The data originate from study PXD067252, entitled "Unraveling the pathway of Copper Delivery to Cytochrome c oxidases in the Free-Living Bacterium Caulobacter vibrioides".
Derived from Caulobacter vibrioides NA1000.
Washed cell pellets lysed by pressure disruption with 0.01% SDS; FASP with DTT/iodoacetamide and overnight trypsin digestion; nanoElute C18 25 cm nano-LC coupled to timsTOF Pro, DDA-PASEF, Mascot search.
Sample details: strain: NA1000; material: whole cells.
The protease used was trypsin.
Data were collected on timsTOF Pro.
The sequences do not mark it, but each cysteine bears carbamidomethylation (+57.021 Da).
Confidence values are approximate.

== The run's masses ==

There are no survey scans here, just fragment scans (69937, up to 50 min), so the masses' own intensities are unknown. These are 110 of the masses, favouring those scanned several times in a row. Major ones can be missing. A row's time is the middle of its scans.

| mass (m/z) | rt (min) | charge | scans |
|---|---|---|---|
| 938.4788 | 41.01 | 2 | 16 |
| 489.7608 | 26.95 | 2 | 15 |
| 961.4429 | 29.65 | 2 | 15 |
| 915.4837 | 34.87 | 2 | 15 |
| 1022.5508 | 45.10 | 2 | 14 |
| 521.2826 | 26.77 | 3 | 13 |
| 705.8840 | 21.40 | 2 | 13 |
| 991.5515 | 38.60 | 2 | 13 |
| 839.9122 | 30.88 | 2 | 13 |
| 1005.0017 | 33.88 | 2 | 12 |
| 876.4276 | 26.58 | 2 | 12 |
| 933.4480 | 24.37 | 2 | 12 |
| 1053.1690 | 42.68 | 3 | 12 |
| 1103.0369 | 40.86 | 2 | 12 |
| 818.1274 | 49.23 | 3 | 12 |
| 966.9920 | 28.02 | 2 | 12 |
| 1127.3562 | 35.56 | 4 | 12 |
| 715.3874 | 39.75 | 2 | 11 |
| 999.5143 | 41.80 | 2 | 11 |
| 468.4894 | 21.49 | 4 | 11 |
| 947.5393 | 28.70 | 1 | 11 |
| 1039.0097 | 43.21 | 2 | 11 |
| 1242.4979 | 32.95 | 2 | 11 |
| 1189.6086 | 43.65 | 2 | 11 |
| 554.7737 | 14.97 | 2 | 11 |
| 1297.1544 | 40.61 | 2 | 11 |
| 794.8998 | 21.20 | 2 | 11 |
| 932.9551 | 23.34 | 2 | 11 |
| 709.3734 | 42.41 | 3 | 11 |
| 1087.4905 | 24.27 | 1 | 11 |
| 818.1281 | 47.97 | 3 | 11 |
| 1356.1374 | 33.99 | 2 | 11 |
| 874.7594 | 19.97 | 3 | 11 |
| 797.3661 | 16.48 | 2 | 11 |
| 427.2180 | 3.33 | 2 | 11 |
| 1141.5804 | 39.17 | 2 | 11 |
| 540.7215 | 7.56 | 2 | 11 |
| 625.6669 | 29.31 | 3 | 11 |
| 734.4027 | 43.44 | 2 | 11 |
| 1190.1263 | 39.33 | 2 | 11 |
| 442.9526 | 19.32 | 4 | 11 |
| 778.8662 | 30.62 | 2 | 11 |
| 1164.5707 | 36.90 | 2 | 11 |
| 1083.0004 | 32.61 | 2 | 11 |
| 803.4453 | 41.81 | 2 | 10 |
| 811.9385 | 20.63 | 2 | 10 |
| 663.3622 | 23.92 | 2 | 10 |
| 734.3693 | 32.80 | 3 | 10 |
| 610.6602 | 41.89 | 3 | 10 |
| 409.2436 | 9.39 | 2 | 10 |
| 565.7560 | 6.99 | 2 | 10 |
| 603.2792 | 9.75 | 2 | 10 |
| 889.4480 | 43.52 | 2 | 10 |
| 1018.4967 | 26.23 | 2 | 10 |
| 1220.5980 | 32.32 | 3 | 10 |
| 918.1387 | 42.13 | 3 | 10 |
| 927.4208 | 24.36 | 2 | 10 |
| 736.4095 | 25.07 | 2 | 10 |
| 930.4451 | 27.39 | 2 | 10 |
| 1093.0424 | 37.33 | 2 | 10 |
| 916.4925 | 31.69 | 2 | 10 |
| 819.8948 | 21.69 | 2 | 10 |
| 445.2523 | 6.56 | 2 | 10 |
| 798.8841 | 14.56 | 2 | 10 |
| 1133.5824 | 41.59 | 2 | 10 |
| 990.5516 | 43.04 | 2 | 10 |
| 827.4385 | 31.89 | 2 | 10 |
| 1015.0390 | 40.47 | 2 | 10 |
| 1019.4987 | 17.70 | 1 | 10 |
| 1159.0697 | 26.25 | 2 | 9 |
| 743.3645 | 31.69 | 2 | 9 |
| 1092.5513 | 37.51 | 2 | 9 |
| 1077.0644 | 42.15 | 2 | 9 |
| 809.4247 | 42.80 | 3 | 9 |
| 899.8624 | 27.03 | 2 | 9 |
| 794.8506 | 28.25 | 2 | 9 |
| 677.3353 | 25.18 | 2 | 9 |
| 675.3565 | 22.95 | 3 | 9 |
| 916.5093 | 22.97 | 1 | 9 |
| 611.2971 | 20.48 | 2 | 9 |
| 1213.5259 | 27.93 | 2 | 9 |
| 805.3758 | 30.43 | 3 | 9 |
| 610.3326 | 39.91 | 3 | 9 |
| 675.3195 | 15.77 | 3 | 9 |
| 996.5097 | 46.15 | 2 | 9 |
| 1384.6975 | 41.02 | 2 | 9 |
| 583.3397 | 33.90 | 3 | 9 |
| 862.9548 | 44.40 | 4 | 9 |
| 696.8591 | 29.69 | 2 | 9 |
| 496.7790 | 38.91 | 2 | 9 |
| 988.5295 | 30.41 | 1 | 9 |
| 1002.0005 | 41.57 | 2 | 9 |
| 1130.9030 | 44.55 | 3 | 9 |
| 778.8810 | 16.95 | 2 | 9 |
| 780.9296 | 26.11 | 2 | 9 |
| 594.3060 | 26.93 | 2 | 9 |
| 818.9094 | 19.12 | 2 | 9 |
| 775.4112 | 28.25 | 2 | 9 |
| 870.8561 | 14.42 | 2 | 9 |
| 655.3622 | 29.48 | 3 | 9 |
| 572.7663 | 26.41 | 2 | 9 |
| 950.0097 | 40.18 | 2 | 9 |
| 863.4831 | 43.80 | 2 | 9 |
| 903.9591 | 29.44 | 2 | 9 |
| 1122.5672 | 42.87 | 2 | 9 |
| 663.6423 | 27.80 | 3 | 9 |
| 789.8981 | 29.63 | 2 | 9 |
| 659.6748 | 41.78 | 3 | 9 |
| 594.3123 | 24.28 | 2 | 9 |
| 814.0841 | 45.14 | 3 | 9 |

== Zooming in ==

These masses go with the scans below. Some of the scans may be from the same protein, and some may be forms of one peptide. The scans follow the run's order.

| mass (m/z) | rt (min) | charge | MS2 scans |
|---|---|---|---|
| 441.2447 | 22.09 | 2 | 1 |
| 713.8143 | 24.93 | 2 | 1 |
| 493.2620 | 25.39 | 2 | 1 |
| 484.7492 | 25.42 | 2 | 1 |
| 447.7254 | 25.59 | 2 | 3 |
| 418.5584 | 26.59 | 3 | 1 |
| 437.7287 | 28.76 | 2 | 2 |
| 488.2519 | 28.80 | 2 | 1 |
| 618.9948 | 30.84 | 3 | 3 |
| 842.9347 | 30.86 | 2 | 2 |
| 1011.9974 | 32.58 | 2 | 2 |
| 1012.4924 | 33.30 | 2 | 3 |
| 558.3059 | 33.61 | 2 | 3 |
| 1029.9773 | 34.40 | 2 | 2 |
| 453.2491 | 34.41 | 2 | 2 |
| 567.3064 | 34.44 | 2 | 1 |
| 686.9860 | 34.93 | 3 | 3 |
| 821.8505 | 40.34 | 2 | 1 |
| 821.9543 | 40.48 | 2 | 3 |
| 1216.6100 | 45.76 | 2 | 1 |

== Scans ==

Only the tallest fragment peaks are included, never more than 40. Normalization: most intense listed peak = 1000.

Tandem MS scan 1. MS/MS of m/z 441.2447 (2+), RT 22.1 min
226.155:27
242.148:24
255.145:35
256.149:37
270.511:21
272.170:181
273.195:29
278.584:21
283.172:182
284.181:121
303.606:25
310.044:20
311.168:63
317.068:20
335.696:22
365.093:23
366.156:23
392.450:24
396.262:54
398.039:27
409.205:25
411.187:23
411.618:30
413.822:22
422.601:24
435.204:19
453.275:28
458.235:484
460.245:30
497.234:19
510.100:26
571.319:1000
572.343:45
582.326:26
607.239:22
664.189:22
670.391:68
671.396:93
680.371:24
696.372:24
Peptide: GAT(-18.01)VLGEPR
Probability correct: 85%
Lower-ranked matches: none
Protein: Methylmalonyl CoA epimerase (CCNA_02011, A0A0H3C7Z1)
Explained peaks:
226.155:27 = n/a
242.148:24 = n/a
255.145:35 = y2-17
256.149:37 = n/a
270.511:21 = n/a
272.170:181 = y2
273.195:29 = n/a
278.584:21 = n/a
283.172:182 = n/a
284.181:121 = n/a
303.606:25 = n/a
310.044:20 = n/a
311.168:63 = b4
317.068:20 = n/a
335.696:22 = y6^2
365.093:23 = n/a
366.156:23 = n/a
392.450:24 = n/a
396.262:54 = n/a
398.039:27 = n/a
409.205:25 = n/a
411.187:23 = n/a
411.618:30 = n/a
413.822:22 = n/a
422.601:24 = n/a
435.204:19 = n/a
453.275:28 = n/a
458.235:484 = y4
460.245:30 = n/a
497.234:19 = n/a
510.100:26 = n/a
571.319:1000 = y5
572.343:45 = n/a
582.326:26 = n/a
607.239:22 = n/a
664.189:22 = n/a
670.391:68 = y6
671.396:93 = n/a
680.371:24 = n/a
696.372:24 = n/a

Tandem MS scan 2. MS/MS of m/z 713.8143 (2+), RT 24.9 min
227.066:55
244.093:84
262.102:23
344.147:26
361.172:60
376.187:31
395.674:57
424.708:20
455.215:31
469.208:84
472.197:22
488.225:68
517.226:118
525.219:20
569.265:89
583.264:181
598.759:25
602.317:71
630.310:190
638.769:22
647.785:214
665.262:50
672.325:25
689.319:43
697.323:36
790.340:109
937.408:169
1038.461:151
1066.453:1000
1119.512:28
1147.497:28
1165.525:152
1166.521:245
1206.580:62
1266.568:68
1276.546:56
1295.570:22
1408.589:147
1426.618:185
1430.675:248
Peptide: GGQHHICFEVEN
Probability correct: 99%
Lower-ranked matches: none
Protein: Methylmalonyl CoA epimerase (CCNA_02011, A0A0H3C7Z1)
Explained peaks:
227.066:55 = n/a
244.093:84 = y2-18
262.102:23 = y2
344.147:26 = y3-17
361.172:60 = y3
376.187:31 = FEV internal
395.674:57 = b7^2
424.708:20 = n/a
455.215:31 = n/a
469.208:84 = b8^2
472.197:22 = n/a
488.225:68 = n/a
517.226:118 = b5
525.219:20 = b9-17^2
569.265:89 = n/a
583.264:181 = b10^2
598.759:25 = n/a
602.317:71 = a6
630.310:190 = b6
638.769:22 = n/a
647.785:214 = b11^2
665.262:50 = n/a
672.325:25 = n/a
689.319:43 = n/a
697.323:36 = n/a
790.340:109 = b7
937.408:169 = b8
1038.461:151 = a9
1066.453:1000 = b9
1119.512:28 = n/a
1147.497:28 = n/a
1165.525:152 = b10
1166.521:245 = n/a
1206.580:62 = n/a
1266.568:68 = n/a
1276.546:56 = b11-18
1295.570:22 = n/a
1408.589:147 = n/a
1426.618:185 = parent
1430.675:248 = n/a

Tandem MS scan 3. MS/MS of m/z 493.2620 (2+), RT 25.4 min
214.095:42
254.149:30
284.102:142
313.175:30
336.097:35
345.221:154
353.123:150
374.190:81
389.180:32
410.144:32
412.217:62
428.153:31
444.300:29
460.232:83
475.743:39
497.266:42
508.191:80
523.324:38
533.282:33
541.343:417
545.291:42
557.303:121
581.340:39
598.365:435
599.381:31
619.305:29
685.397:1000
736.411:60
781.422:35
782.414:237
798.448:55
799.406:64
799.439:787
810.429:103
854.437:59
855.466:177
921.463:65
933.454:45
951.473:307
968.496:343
Peptide: WNSGPVAVR
Probability correct: 99%
Lower-ranked matches: none
Protein: Uncharacterized protein (CCNA_00594, A0A0H3C660)
Explained peaks:
214.095:42 = n/a
254.149:30 = GPV internal
284.102:142 = b2-17
313.175:30 = n/a
336.097:35 = n/a
345.221:154 = y3
353.123:150 = n/a
374.190:81 = n/a
389.180:32 = n/a
410.144:32 = n/a
412.217:62 = n/a
428.153:31 = b4-17
444.300:29 = n/a
460.232:83 = n/a
475.743:39 = n/a
497.266:42 = n/a
508.191:80 = n/a
523.324:38 = n/a
533.282:33 = n/a
541.343:417 = y5
545.291:42 = n/a
557.303:121 = n/a
581.340:39 = y6-17
598.365:435 = y6
599.381:31 = n/a
619.305:29 = n/a
685.397:1000 = y7
736.411:60 = n/a
781.422:35 = y8-18
782.414:237 = y8-17
798.448:55 = n/a
799.406:64 = n/a
799.439:787 = y8
810.429:103 = n/a
854.437:59 = n/a
855.466:177 = n/a
921.463:65 = n/a
933.454:45 = n/a
951.473:307 = n/a
968.496:343 = n/a
Likely also present: YGAPPHGGLAPGIDR (3+), giving b4 389.180, y5 557.303, y8 798.448, y9 855.466

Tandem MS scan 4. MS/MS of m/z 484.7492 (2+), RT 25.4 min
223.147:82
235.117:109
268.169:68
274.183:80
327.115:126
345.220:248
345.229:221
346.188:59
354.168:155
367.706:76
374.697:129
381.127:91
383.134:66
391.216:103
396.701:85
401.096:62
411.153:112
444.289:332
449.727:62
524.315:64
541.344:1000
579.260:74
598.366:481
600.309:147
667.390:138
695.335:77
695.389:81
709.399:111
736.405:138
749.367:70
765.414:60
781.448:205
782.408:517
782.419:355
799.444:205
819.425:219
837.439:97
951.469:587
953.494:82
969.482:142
Relative to scan 3, this peptide measures about 17.03 Da lighter. The peaks in common include that scan's y3, y5 and y6. Moved by the same mass: that scan's y8 to 782.419.
Peptide: WN(-17.03)SGPVAVR
Probability correct: 70%
Lower-ranked matches: none
Protein: Uncharacterized protein (CCNA_00594, A0A0H3C660), if the peptide is right
Explained peaks:
223.147:82 = n/a
235.117:109 = n/a
268.169:68 = n/a
274.183:80 = y2
327.115:126 = n/a
345.220:248 = n/a
345.229:221 = y3
346.188:59 = n/a
354.168:155 = n/a
367.706:76 = n/a
374.697:129 = n/a
381.127:91 = n/a
383.134:66 = n/a
391.216:103 = n/a
396.701:85 = n/a
401.096:62 = n/a
411.153:112 = n/a
444.289:332 = y4
449.727:62 = n/a
524.315:64 = y5-17
541.344:1000 = y5
579.260:74 = n/a
598.366:481 = y6
600.309:147 = n/a
667.390:138 = y7-18
695.335:77 = n/a
695.389:81 = n/a
709.399:111 = n/a
736.405:138 = n/a
749.367:70 = n/a
765.414:60 = n/a
781.448:205 = n/a
782.408:517 = n/a
782.419:355 = y8
799.444:205 = n/a
819.425:219 = n/a
837.439:97 = n/a
951.469:587 = n/a
953.494:82 = n/a
969.482:142 = n/a

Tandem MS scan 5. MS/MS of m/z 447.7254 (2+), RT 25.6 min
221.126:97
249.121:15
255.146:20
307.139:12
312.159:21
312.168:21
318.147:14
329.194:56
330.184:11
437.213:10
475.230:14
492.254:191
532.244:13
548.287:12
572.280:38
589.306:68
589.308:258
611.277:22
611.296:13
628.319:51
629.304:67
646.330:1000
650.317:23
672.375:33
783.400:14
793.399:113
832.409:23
Peptide: TFGPYGPR
Probability correct: 99%
Lower-ranked matches: none
Protein: Uncharacterized protein (CCNA_00594, A0A0H3C660)
Explained peaks:
221.126:97 = a2
249.121:15 = b2
255.146:20 = y2-17
307.139:12 = n/a
312.159:21 = n/a
312.168:21 = y3-17
318.147:14 = GPY internal
329.194:56 = y3
330.184:11 = n/a
437.213:10 = n/a
475.230:14 = y4-17
492.254:191 = y4
532.244:13 = n/a
548.287:12 = n/a
572.280:38 = y5-17
589.306:68 = n/a
589.308:258 = y5
611.277:22 = n/a
611.296:13 = n/a
628.319:51 = n/a
629.304:67 = y6-17
646.330:1000 = y6
650.317:23 = n/a
672.375:33 = n/a
783.400:14 = n/a
793.399:113 = y7
832.409:23 = n/a

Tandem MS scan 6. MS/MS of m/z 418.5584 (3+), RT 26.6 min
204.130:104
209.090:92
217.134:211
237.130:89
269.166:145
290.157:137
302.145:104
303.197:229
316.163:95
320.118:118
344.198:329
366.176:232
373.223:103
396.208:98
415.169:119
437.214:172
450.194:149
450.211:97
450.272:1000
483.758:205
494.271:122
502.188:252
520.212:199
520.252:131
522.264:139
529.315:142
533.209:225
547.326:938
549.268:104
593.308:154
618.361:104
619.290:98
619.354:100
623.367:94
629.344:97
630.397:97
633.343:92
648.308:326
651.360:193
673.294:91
Peptide: NGVEHVAPFVGK
Probability correct: 90%
Lower-ranked matches: none
Protein: 2-dehydropantoate 2-reductase (CC_0261, Q9ABG6)
Explained peaks:
204.130:104 = y2
209.090:92 = n/a
217.134:211 = n/a
237.130:89 = n/a
269.166:145 = n/a
290.157:137 = n/a
302.145:104 = n/a
303.197:229 = y3
316.163:95 = APF internal
320.118:118 = n/a
344.198:329 = PFV internal
366.176:232 = VEH internal
373.223:103 = n/a
396.208:98 = n/a
415.169:119 = n/a
437.214:172 = EHVA internal
450.194:149 = n/a
450.211:97 = n/a
450.272:1000 = y4
483.758:205 = y9-17^2
494.271:122 = n/a
502.188:252 = n/a
520.212:199 = b5-17
520.252:131 = n/a
522.264:139 = n/a
529.315:142 = n/a
533.209:225 = n/a
547.326:938 = y5
549.268:104 = n/a
593.308:154 = n/a
618.361:104 = y6
619.290:98 = b6-17
619.354:100 = n/a
623.367:94 = n/a
629.344:97 = n/a
630.397:97 = n/a
633.343:92 = n/a
648.308:326 = n/a
651.360:193 = n/a
673.294:91 = n/a

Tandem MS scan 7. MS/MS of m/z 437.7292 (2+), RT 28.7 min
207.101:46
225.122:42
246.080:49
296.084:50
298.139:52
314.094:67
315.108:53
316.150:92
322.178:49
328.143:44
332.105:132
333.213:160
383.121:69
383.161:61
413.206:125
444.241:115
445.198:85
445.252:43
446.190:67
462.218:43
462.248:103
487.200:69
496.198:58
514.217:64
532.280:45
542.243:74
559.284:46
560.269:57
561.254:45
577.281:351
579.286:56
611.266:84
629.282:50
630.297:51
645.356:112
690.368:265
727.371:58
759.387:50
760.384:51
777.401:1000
Peptide: PSIDESVK
Probability correct: 99%
Lower-ranked matches: none
Protein: Methylmalonyl CoA epimerase (CCNA_02011, A0A0H3C7Z1)
Explained peaks:
207.101:46 = n/a
225.122:42 = n/a
246.080:49 = n/a
296.084:50 = n/a
298.139:52 = SID-18 internal
314.094:67 = n/a
315.108:53 = n/a
316.150:92 = SID internal
322.178:49 = n/a
328.143:44 = n/a
332.105:132 = n/a
333.213:160 = y3
383.121:69 = n/a
383.161:61 = n/a
413.206:125 = b4
444.241:115 = y4-18
445.198:85 = n/a
445.252:43 = n/a
446.190:67 = n/a
462.218:43 = n/a
462.248:103 = y4
487.200:69 = n/a
496.198:58 = n/a
514.217:64 = n/a
532.280:45 = n/a
542.243:74 = b5
559.284:46 = n/a
560.269:57 = n/a
561.254:45 = n/a
577.281:351 = y5
579.286:56 = n/a
611.266:84 = b6-18
629.282:50 = b6
630.297:51 = n/a
645.356:112 = n/a
690.368:265 = y6
727.371:58 = n/a
759.387:50 = y7-18
760.384:51 = y7-17
777.401:1000 = y7

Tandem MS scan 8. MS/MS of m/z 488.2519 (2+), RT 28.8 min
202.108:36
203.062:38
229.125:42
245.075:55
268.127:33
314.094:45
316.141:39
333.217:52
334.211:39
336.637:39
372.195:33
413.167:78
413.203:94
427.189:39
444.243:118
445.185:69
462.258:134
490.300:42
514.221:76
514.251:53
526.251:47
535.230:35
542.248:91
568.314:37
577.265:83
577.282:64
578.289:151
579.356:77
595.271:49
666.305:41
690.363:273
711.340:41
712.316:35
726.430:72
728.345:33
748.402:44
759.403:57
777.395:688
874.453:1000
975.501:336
Compared with scan 7, this peptide measures about 101.05 Da heavier. Recurring here: that scan's y3, y4, y5, y6 and y7. Shifted by that mass: that scan's b4 to 514.251 (b5 here).
Peptide: TPSIDESVK
Probability correct: 99%
Lower-ranked matches: none
Protein: Methylmalonyl CoA epimerase (CCNA_02011, A0A0H3C7Z1)
Explained peaks:
202.108:36 = n/a
203.062:38 = n/a
229.125:42 = n/a
245.075:55 = DE internal
268.127:33 = b3-18
314.094:45 = n/a
316.141:39 = n/a
333.217:52 = y3
334.211:39 = n/a
336.637:39 = n/a
372.195:33 = n/a
413.167:78 = n/a
413.203:94 = PSID internal
427.189:39 = n/a
444.243:118 = y4-18
445.185:69 = n/a
462.258:134 = y4
490.300:42 = n/a
514.221:76 = n/a
514.251:53 = b5
526.251:47 = n/a
535.230:35 = n/a
542.248:91 = PSIDE internal
568.314:37 = n/a
577.265:83 = n/a
577.282:64 = y5
578.289:151 = n/a
579.356:77 = n/a
595.271:49 = n/a
666.305:41 = n/a
690.363:273 = y6
711.340:41 = n/a
712.316:35 = b7-18
726.430:72 = n/a
728.345:33 = n/a
748.402:44 = n/a
759.403:57 = y7-18
777.395:688 = y7
874.453:1000 = y8
975.501:336 = parent

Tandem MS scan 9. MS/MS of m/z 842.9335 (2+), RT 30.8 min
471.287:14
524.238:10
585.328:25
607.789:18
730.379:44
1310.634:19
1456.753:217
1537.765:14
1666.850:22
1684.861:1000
Peptide: IDPETGRPAYNPLNK
Probability correct: 60%
Lower-ranked matches: none
Protein: Uncharacterized protein (CCNA_00594, A0A0H3C660), if the peptide is right
Explained peaks:
471.287:14 = y4
524.238:10 = n/a
585.328:25 = y5
607.789:18 = b11^2
730.379:44 = n/a
1310.634:19 = n/a
1456.753:217 = y13
1537.765:14 = n/a
1666.850:22 = n/a
1684.861:1000 = parent

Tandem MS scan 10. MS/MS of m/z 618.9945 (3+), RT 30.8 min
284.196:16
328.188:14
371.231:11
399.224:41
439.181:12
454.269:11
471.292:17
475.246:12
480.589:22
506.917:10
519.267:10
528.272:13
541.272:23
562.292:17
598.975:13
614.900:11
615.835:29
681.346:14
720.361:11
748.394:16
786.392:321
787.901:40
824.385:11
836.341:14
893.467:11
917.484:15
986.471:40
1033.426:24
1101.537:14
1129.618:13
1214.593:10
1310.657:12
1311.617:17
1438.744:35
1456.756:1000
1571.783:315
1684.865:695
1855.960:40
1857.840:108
Peptide: AVIDPETGRPAYNPLNK
Probability correct: 90%
Lower-ranked matches: none
Protein: Uncharacterized protein (CCNA_00594, A0A0H3C660)
Explained peaks:
284.196:16 = b3
328.188:14 = VID internal
371.231:11 = a4
399.224:41 = b4
439.181:12 = n/a
454.269:11 = y4-17
471.292:17 = y4
475.246:12 = n/a
480.589:22 = n/a
506.917:10 = n/a
519.267:10 = n/a
528.272:13 = n/a
541.272:23 = PETGR internal
562.292:17 = y15^3
598.975:13 = n/a
614.900:11 = n/a
615.835:29 = y11^2
681.346:14 = n/a
720.361:11 = y13-17^2
748.394:16 = y6
786.392:321 = y14^2
787.901:40 = n/a
824.385:11 = n/a
836.341:14 = n/a
893.467:11 = n/a
917.484:15 = n/a
986.471:40 = n/a
1033.426:24 = n/a
1101.537:14 = n/a
1129.618:13 = y10
1214.593:10 = n/a
1310.657:12 = n/a
1311.617:17 = n/a
1438.744:35 = y13-18
1456.756:1000 = y13
1571.783:315 = y14
1684.865:695 = y15
1855.960:40 = n/a
1857.840:108 = n/a

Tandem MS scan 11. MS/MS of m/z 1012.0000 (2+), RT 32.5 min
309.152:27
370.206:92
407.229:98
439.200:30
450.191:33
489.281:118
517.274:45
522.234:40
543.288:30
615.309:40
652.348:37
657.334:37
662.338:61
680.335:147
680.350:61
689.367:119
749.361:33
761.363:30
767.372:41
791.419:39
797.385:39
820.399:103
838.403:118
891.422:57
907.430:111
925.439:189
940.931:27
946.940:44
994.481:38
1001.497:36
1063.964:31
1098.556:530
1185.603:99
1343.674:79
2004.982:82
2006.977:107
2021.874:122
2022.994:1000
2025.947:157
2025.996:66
Peptide: LQQFYSASPPNTPANPYK
Probability correct: 99%
Lower-ranked matches: none
Protein: Uncharacterized protein (CCNA_00594, A0A0H3C660)
Explained peaks:
309.152:27 = PPN internal
370.206:92 = b3
407.229:98 = y3
439.200:30 = QFY internal
450.191:33 = n/a
489.281:118 = a4
517.274:45 = b4
522.234:40 = n/a
543.288:30 = n/a
615.309:40 = n/a
652.348:37 = a5
657.334:37 = n/a
662.338:61 = b5-18
680.335:147 = b5
680.350:61 = n/a
689.367:119 = y6
749.361:33 = b6-18
761.363:30 = n/a
767.372:41 = b6
791.419:39 = n/a
797.385:39 = n/a
820.399:103 = b7-18
838.403:118 = b7
891.422:57 = y16^2
907.430:111 = b8-18
925.439:189 = b8
940.931:27 = n/a
946.940:44 = y17-17^2
994.481:38 = n/a
1001.497:36 = y9
1063.964:31 = n/a
1098.556:530 = y10
1185.603:99 = y11
1343.674:79 = y13
2004.982:82 = n/a
2006.977:107 = n/a
2021.874:122 = n/a
2022.994:1000 = parent
2025.947:157 = n/a
2025.996:66 = n/a

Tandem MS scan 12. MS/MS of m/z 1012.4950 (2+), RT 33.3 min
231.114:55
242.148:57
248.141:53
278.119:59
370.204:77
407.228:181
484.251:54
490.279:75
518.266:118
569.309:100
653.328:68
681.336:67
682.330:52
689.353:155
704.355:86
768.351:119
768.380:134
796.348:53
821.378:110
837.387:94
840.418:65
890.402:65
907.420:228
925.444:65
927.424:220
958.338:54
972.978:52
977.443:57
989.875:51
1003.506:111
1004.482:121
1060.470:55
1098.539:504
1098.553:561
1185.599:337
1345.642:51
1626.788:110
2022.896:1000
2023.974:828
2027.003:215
Peptide: LQQFYSASPPNTPANPYK isolated at M+1
Probability correct: 90%
Lower-ranked matches: none
Protein: Uncharacterized protein (CCNA_00594, A0A0H3C660)
Explained peaks:
231.114:55 = n/a
242.148:57 = b2
248.141:53 = n/a
278.119:59 = n/a
370.204:77 = b3
407.228:181 = y3
484.251:54 = n/a
490.279:75 = n/a
518.266:118 = n/a
569.309:100 = n/a
653.328:68 = n/a
681.336:67 = n/a
682.330:52 = n/a
689.353:155 = y6
704.355:86 = n/a
768.351:119 = n/a
768.380:134 = n/a
796.348:53 = n/a
821.378:110 = b7-17
837.387:94 = n/a
840.418:65 = n/a
890.402:65 = n/a
907.420:228 = b8-18
925.444:65 = b8
927.424:220 = n/a
958.338:54 = n/a
972.978:52 = n/a
977.443:57 = n/a
989.875:51 = n/a
1003.506:111 = parent-17^2
1004.482:121 = b9-18
1060.470:55 = n/a
1098.539:504 = n/a
1098.553:561 = y10
1185.599:337 = y11
1345.642:51 = n/a
1626.788:110 = n/a
2022.896:1000 = n/a
2023.974:828 = n/a
2027.003:215 = n/a

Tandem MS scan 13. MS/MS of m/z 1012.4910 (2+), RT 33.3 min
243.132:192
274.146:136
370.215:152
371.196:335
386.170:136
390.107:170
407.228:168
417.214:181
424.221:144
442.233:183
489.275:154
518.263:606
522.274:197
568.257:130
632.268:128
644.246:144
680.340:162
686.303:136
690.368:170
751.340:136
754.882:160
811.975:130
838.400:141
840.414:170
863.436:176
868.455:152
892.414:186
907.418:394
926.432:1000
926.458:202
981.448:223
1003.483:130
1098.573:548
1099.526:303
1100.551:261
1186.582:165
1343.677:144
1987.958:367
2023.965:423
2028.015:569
Peptide: LQ(+0.98)QFYSASPPNTPANPYK
Probability correct: 45%
Lower-ranked matches: none
Protein: Uncharacterized protein (CCNA_00594, A0A0H3C660), if the peptide is right
Explained peaks:
243.132:192 = b2
274.146:136 = n/a
370.215:152 = n/a
371.196:335 = b3
386.170:136 = n/a
390.107:170 = n/a
407.228:168 = y3
417.214:181 = n/a
424.221:144 = n/a
442.233:183 = n/a
489.275:154 = n/a
518.263:606 = b4
522.274:197 = n/a
568.257:130 = n/a
632.268:128 = n/a
644.246:144 = n/a
680.340:162 = n/a
686.303:136 = n/a
690.368:170 = n/a
751.340:136 = b6-17
754.882:160 = n/a
811.975:130 = n/a
838.400:141 = n/a
840.414:170 = n/a
863.436:176 = n/a
868.455:152 = n/a
892.414:186 = n/a
907.418:394 = n/a
926.432:1000 = b8
926.458:202 = n/a
981.448:223 = n/a
1003.483:130 = parent-18^2
1098.573:548 = y10
1099.526:303 = n/a
1100.551:261 = n/a
1186.582:165 = n/a
1343.677:144 = y13
1987.958:367 = n/a
2023.965:423 = n/a
2028.015:569 = n/a

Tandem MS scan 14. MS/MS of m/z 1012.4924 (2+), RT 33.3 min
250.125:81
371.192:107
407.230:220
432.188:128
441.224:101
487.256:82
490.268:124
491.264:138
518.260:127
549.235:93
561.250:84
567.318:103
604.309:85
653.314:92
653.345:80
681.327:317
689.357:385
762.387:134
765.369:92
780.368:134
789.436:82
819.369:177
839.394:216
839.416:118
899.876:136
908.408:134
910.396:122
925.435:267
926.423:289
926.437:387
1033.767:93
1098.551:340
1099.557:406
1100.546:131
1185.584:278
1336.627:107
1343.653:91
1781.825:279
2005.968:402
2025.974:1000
Against scan 11, the neutral mass is about 0.98 Da heavier. The peaks in common include that scan's y3, y6, y10, y11 and y13. Moved by the same mass: scan 11's b3 to 371.192, b4 to 518.260, b5 to 681.327, b7 to 839.394, b8 to 926.423.
Peptide: LQ(+0.98)QFYSASPPNTPANPYK
Probability correct: 70%
Lower-ranked matches: LQQ(+0.98)FYSASPPNTPANPYK [15%]
Protein: Uncharacterized protein (CCNA_00594, A0A0H3C660)
Explained peaks, assuming the first:
250.125:81 = n/a
371.192:107 = b3
407.230:220 = y3
432.188:128 = n/a
441.224:101 = n/a
487.256:82 = n/a
490.268:124 = a4
491.264:138 = n/a
518.260:127 = b4
549.235:93 = n/a
561.250:84 = n/a
567.318:103 = n/a
604.309:85 = n/a
653.314:92 = n/a
653.345:80 = n/a
681.327:317 = b5
689.357:385 = y6
762.387:134 = n/a
765.369:92 = n/a
780.368:134 = n/a
789.436:82 = n/a
819.369:177 = n/a
839.394:216 = b7
839.416:118 = n/a
899.876:136 = n/a
908.408:134 = b8-18
910.396:122 = n/a
925.435:267 = n/a
926.423:289 = b8
926.437:387 = n/a
1033.767:93 = n/a
1098.551:340 = y10
1099.557:406 = y10 13C
1100.546:131 = n/a
1185.584:278 = y11
1336.627:107 = n/a
1343.653:91 = y13
1781.825:279 = y16
2005.968:402 = n/a
2025.974:1000 = n/a

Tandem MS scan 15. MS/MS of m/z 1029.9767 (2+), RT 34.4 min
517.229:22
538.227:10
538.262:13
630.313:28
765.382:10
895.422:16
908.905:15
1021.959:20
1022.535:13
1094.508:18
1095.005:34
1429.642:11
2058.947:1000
Peptide: GGQHHICFEVENIYEAR
Probability correct: 90%
Lower-ranked matches: none
Protein: Methylmalonyl CoA epimerase (CCNA_02011, A0A0H3C7Z1)
Explained peaks:
517.229:22 = b5
538.227:10 = n/a
538.262:13 = y4
630.313:28 = b6
765.382:10 = y6
895.422:16 = n/a
908.905:15 = n/a
1021.959:20 = n/a
1022.535:13 = n/a
1094.508:18 = n/a
1095.005:34 = n/a
1429.642:11 = y11
2058.947:1000 = parent

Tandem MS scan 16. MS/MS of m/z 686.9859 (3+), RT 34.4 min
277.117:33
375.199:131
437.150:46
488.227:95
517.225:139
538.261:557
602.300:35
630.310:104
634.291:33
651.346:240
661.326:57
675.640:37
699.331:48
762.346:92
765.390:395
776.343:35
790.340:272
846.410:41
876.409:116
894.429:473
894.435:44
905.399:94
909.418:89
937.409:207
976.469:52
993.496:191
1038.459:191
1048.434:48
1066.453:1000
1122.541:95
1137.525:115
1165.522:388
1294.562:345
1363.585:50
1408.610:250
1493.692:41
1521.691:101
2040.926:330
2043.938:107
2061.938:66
Same neutral mass as scan 15, in a different charge state and at about the same time. Shared peaks include that scan's b5, b6, y4 and y6.
Peptide: GGQHHICFEVENIYEAR
Probability correct: 99%
Lower-ranked matches: none
Protein: Methylmalonyl CoA epimerase (CCNA_02011, A0A0H3C7Z1)
Explained peaks:
277.117:33 = FE internal
375.199:131 = y3
437.150:46 = CFE internal
488.227:95 = n/a
517.225:139 = b5
538.261:557 = y4
602.300:35 = n/a
630.310:104 = b6
634.291:33 = n/a
651.346:240 = y5
661.326:57 = n/a
675.640:37 = n/a
699.331:48 = n/a
762.346:92 = a7
765.390:395 = y6
776.343:35 = n/a
790.340:272 = b7
846.410:41 = n/a
876.409:116 = n/a
894.429:473 = y7
894.435:44 = n/a
905.399:94 = n/a
909.418:89 = a8
937.409:207 = b8
976.469:52 = y8-17
993.496:191 = y8
1038.459:191 = a9
1048.434:48 = b9-18
1066.453:1000 = b9
1122.541:95 = y9
1137.525:115 = a10
1165.522:388 = b10
1294.562:345 = b11
1363.585:50 = n/a
1408.610:250 = b12
1493.692:41 = a13
1521.691:101 = b13
2040.926:330 = n/a
2043.938:107 = n/a
2061.938:66 = n/a

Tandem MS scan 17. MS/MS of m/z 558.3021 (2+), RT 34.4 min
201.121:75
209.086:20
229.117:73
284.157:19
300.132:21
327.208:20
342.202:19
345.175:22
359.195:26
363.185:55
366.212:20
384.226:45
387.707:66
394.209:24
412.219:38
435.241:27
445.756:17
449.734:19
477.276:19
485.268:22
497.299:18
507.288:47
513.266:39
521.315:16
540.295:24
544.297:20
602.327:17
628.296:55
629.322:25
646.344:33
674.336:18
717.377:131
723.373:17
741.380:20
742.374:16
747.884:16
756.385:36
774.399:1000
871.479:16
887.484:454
Peptide: DLLGAT(-18.01)SITDK
Probability correct: 45%
Lower-ranked matches: DLLGATS(-18.01)ITDK [35%]; DLLGATSIT(-18.01)DK [5%]
Protein: Methylmalonyl CoA epimerase (CCNA_02011, A0A0H3C7Z1)
Explained peaks, assuming the first:
201.121:75 = a2
209.086:20 = n/a
229.117:73 = b2
284.157:19 = n/a
300.132:21 = n/a
327.208:20 = n/a
342.202:19 = b3
345.175:22 = y3-18
359.195:26 = y7^2
363.185:55 = y3
366.212:20 = n/a
384.226:45 = n/a
387.707:66 = y8^2
394.209:24 = n/a
412.219:38 = n/a
435.241:27 = y9-18^2
445.756:17 = n/a
449.734:19 = n/a
477.276:19 = n/a
485.268:22 = n/a
497.299:18 = n/a
507.288:47 = n/a
513.266:39 = n/a
521.315:16 = n/a
540.295:24 = n/a
544.297:20 = n/a
602.327:17 = n/a
628.296:55 = n/a
629.322:25 = y6-17
646.344:33 = y6
674.336:18 = n/a
717.377:131 = y7
723.373:17 = n/a
741.380:20 = n/a
742.374:16 = n/a
747.884:16 = n/a
756.385:36 = y8-18
774.399:1000 = y8
871.479:16 = n/a
887.484:454 = y9

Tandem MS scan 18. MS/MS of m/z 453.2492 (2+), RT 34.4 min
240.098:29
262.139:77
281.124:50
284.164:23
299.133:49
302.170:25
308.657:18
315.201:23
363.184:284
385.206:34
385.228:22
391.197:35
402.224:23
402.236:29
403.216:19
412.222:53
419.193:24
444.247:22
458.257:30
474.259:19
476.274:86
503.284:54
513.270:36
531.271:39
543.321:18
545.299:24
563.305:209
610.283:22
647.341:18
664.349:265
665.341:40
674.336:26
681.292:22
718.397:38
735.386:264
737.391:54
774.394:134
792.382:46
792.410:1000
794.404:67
Peptide: LGATSITDK
Probability correct: 99%
Lower-ranked matches: none
Protein: Methylmalonyl CoA epimerase (CCNA_02011, A0A0H3C7Z1)
Explained peaks:
240.098:29 = n/a
262.139:77 = y2
281.124:50 = n/a
284.164:23 = n/a
299.133:49 = n/a
302.170:25 = TSI internal
308.657:18 = n/a
315.201:23 = n/a
363.184:284 = y3
385.206:34 = n/a
385.228:22 = n/a
391.197:35 = n/a
402.224:23 = n/a
402.236:29 = n/a
403.216:19 = TSIT internal
412.222:53 = b5-18
419.193:24 = n/a
444.247:22 = parent-18^2
458.257:30 = y4-18
474.259:19 = n/a
476.274:86 = y4
503.284:54 = n/a
513.270:36 = n/a
531.271:39 = n/a
543.321:18 = b6
545.299:24 = y5-18
563.305:209 = y5
610.283:22 = n/a
647.341:18 = n/a
664.349:265 = y6
665.341:40 = n/a
674.336:26 = n/a
681.292:22 = n/a
718.397:38 = n/a
735.386:264 = y7
737.391:54 = n/a
774.394:134 = y8-18
792.382:46 = n/a
792.410:1000 = y8
794.404:67 = n/a

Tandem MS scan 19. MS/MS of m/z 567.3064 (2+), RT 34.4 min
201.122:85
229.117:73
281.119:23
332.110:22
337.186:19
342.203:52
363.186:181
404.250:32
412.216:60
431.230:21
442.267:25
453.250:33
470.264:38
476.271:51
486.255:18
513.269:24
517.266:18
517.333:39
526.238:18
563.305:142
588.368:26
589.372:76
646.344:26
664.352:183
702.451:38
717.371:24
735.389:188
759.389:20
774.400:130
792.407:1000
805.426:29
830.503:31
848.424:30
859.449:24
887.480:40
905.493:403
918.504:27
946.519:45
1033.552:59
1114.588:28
Relative to scan 18, this peptide measures about 228.11 Da heavier. Recurring here: scan 18's y3, y4, y5, y6, y7 and y8.
Peptide: DLLGATSITDK
Probability correct: 99%
Lower-ranked matches: none
Protein: Methylmalonyl CoA epimerase (CCNA_02011, A0A0H3C7Z1)
Explained peaks:
201.122:85 = a2
229.117:73 = b2
281.119:23 = n/a
332.110:22 = n/a
337.186:19 = n/a
342.203:52 = b3
363.186:181 = y3
404.250:32 = n/a
412.216:60 = n/a
431.230:21 = n/a
442.267:25 = a5
453.250:33 = y9^2
470.264:38 = b5
476.271:51 = y4
486.255:18 = n/a
513.269:24 = n/a
517.266:18 = n/a
517.333:39 = n/a
526.238:18 = n/a
563.305:142 = y5
588.368:26 = n/a
589.372:76 = n/a
646.344:26 = y6-18
664.352:183 = y6
702.451:38 = n/a
717.371:24 = y7-18
735.389:188 = y7
759.389:20 = n/a
774.400:130 = y8-18
792.407:1000 = y8
805.426:29 = n/a
830.503:31 = n/a
848.424:30 = n/a
859.449:24 = n/a
887.480:40 = y9-18
905.493:403 = y9
918.504:27 = n/a
946.519:45 = n/a
1033.552:59 = n/a
1114.588:28 = n/a
Likely also present: VSDEIALSIGK (2+), giving y4 404.250, y5 517.333, y6 588.368, y8 830.503

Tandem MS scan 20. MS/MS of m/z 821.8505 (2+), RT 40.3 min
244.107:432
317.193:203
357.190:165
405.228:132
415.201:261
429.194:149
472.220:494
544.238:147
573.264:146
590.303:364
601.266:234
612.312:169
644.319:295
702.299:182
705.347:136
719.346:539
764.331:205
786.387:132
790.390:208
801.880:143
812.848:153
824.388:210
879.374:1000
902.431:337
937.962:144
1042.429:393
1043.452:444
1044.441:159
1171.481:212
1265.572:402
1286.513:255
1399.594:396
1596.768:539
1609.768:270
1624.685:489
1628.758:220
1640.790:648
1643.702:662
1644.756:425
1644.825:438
Peptide: GWLDEYCEWSAAR
Probability correct: 99%
Lower-ranked matches: none
Protein: Uncharacterized protein (CCNA_00594, A0A0H3C660)
Explained peaks:
244.107:432 = b2
317.193:203 = y3
357.190:165 = b3
405.228:132 = n/a
415.201:261 = n/a
429.194:149 = n/a
472.220:494 = b4
544.238:147 = WLDE internal
573.264:146 = a5
590.303:364 = y5
601.266:234 = b5
612.312:169 = n/a
644.319:295 = n/a
702.299:182 = n/a
705.347:136 = n/a
719.346:539 = y6
764.331:205 = b6
786.387:132 = n/a
790.390:208 = n/a
801.880:143 = n/a
812.848:153 = parent-18^2
824.388:210 = n/a
879.374:1000 = y7
902.431:337 = n/a
937.962:144 = n/a
1042.429:393 = y8
1043.452:444 = n/a
1044.441:159 = n/a
1171.481:212 = y9
1265.572:402 = n/a
1286.513:255 = y10
1399.594:396 = y11
1596.768:539 = n/a
1609.768:270 = n/a
1624.685:489 = n/a
1628.758:220 = n/a
1640.790:648 = n/a
1643.702:662 = n/a
1644.756:425 = n/a
1644.825:438 = n/a

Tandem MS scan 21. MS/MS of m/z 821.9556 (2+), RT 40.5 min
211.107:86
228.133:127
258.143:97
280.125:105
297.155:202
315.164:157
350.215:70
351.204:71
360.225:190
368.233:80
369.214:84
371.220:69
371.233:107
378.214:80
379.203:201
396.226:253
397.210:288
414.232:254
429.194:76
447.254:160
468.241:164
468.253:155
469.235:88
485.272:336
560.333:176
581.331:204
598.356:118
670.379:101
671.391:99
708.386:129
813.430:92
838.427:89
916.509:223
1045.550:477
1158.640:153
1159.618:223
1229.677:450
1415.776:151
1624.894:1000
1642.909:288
Peptide: QVSVALEDLQLSVGGK
Probability correct: 99%
Lower-ranked matches: none
Protein: Uncharacterized protein (CCNA_00594, A0A0H3C660)
Explained peaks:
211.107:86 = b2-17
228.133:127 = b2
258.143:97 = SVA internal
280.125:105 = n/a
297.155:202 = b3-18
315.164:157 = b3
350.215:70 = n/a
351.204:71 = n/a
360.225:190 = y4
368.233:80 = n/a
369.214:84 = n/a
371.220:69 = n/a
371.233:107 = n/a
378.214:80 = n/a
379.203:201 = n/a
396.226:253 = b4-18
397.210:288 = b4-17
414.232:254 = b4
429.194:76 = n/a
447.254:160 = y5
468.241:164 = b5-17
468.253:155 = n/a
469.235:88 = n/a
485.272:336 = b5
560.333:176 = y6
581.331:204 = b6-17
598.356:118 = b6
670.379:101 = y7-18
671.391:99 = n/a
708.386:129 = y14^2
813.430:92 = parent-17^2
838.427:89 = n/a
916.509:223 = y9
1045.550:477 = y10
1158.640:153 = y11
1159.618:223 = n/a
1229.677:450 = y12
1415.776:151 = y14
1624.894:1000 = n/a
1642.909:288 = parent

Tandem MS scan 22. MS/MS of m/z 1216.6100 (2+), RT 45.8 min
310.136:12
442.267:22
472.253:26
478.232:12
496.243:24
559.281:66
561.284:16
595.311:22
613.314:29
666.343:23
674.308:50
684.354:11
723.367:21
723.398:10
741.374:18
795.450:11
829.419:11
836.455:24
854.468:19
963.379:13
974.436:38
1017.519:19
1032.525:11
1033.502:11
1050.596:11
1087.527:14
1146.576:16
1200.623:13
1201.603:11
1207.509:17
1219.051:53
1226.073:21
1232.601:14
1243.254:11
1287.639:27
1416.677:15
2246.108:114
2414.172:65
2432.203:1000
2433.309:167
Peptide: VSPETVAGLYQSILNWDSPAER
Probability correct: 99%
Lower-ranked matches: none
Protein: Uncharacterized protein (CCNA_00594, A0A0H3C660)
Explained peaks:
310.136:12 = n/a
442.267:22 = QSIL internal
472.253:26 = y4
478.232:12 = n/a
496.243:24 = b5-18
559.281:66 = y5
561.284:16 = n/a
595.311:22 = b6-18
613.314:29 = b6
666.343:23 = b7-18
674.308:50 = y6
684.354:11 = b7
723.367:21 = b8-18
723.398:10 = n/a
741.374:18 = b8
795.450:11 = n/a
829.419:11 = n/a
836.455:24 = b9-18
854.468:19 = b9
963.379:13 = n/a
974.436:38 = y8
1017.519:19 = b10
1032.525:11 = n/a
1033.502:11 = n/a
1050.596:11 = n/a
1087.527:14 = y9
1146.576:16 = n/a
1200.623:13 = y10
1201.603:11 = n/a
1207.509:17 = n/a
1219.051:53 = n/a
1226.073:21 = n/a
1232.601:14 = b12
1243.254:11 = n/a
1287.639:27 = y11
1416.677:15 = n/a
2246.108:114 = y20
2414.172:65 = n/a
2432.203:1000 = parent
2433.309:167 = n/a

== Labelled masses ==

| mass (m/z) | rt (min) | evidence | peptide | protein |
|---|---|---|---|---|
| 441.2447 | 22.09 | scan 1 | GAT(-18.01)VLGEPR | Methylmalonyl CoA epimerase (A0A0H3C7Z1) |
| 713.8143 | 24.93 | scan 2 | GGQHHICFEVEN | Methylmalonyl CoA epimerase (A0A0H3C7Z1) |
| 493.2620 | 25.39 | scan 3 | WNSGPVAVR | Uncharacterized protein (A0A0H3C660) |
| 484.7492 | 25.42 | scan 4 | WN(-17.03)SGPVAVR (uncertain) | Uncharacterized protein (A0A0H3C660), if the peptide is right |
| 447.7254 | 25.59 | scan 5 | TFGPYGPR | Uncharacterized protein (A0A0H3C660) |
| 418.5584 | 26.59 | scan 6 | NGVEHVAPFVGK | CC_0261 |
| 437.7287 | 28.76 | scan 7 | PSIDESVK | Methylmalonyl CoA epimerase (A0A0H3C7Z1) |
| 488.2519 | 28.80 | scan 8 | TPSIDESVK | Methylmalonyl CoA epimerase (A0A0H3C7Z1) |
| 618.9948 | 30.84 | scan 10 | AVIDPETGRPAYNPLNK | Uncharacterized protein (A0A0H3C660) |
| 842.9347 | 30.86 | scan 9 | IDPETGRPAYNPLNK (uncertain) | Uncharacterized protein (A0A0H3C660), if the peptide is right |
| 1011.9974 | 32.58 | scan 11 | LQQFYSASPPNTPANPYK | Uncharacterized protein (A0A0H3C660) |
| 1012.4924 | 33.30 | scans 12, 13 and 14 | LQQFYSASPPNTPANPYK isolated at M+1 | Uncharacterized protein (A0A0H3C660) |
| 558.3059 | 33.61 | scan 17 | DLLGAT(-18.01)SITDK (site uncertain) | Methylmalonyl CoA epimerase (A0A0H3C7Z1) |
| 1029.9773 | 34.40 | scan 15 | GGQHHICFEVENIYEAR | Methylmalonyl CoA epimerase (A0A0H3C7Z1) |
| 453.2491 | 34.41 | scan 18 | LGATSITDK | Methylmalonyl CoA epimerase (A0A0H3C7Z1) |
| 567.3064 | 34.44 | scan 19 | DLLGATSITDK | Methylmalonyl CoA epimerase (A0A0H3C7Z1) |
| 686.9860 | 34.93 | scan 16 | GGQHHICFEVENIYEAR | Methylmalonyl CoA epimerase (A0A0H3C7Z1) |
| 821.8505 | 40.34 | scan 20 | GWLDEYCEWSAAR | Uncharacterized protein (A0A0H3C660) |
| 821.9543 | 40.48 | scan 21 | QVSVALEDLQLSVGGK | Uncharacterized protein (A0A0H3C660) |
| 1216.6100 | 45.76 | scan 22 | VSPETVAGLYQSILNWDSPAER | Uncharacterized protein (A0A0H3C660) |

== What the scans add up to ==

- Scans 1, 2, 7, 8, 15, 16, 17, 18 and 19: 7 peptides of Methylmalonyl CoA epimerase (CCNA_02011, A0A0H3C7Z1). These scans cover residues 12-20, 24-34, 76-92 and 99-107 of its 139 residues.
- Scans 3, 5, 10, 11, 12, 14, 20, 21 and 22: 7 peptides of Uncharacterized protein (CCNA_00594, A0A0H3C660). These scans cover residues 79-96, 140-160 and 185-248 of its 606 residues. Scans 4, 9 and 13 may belong here too.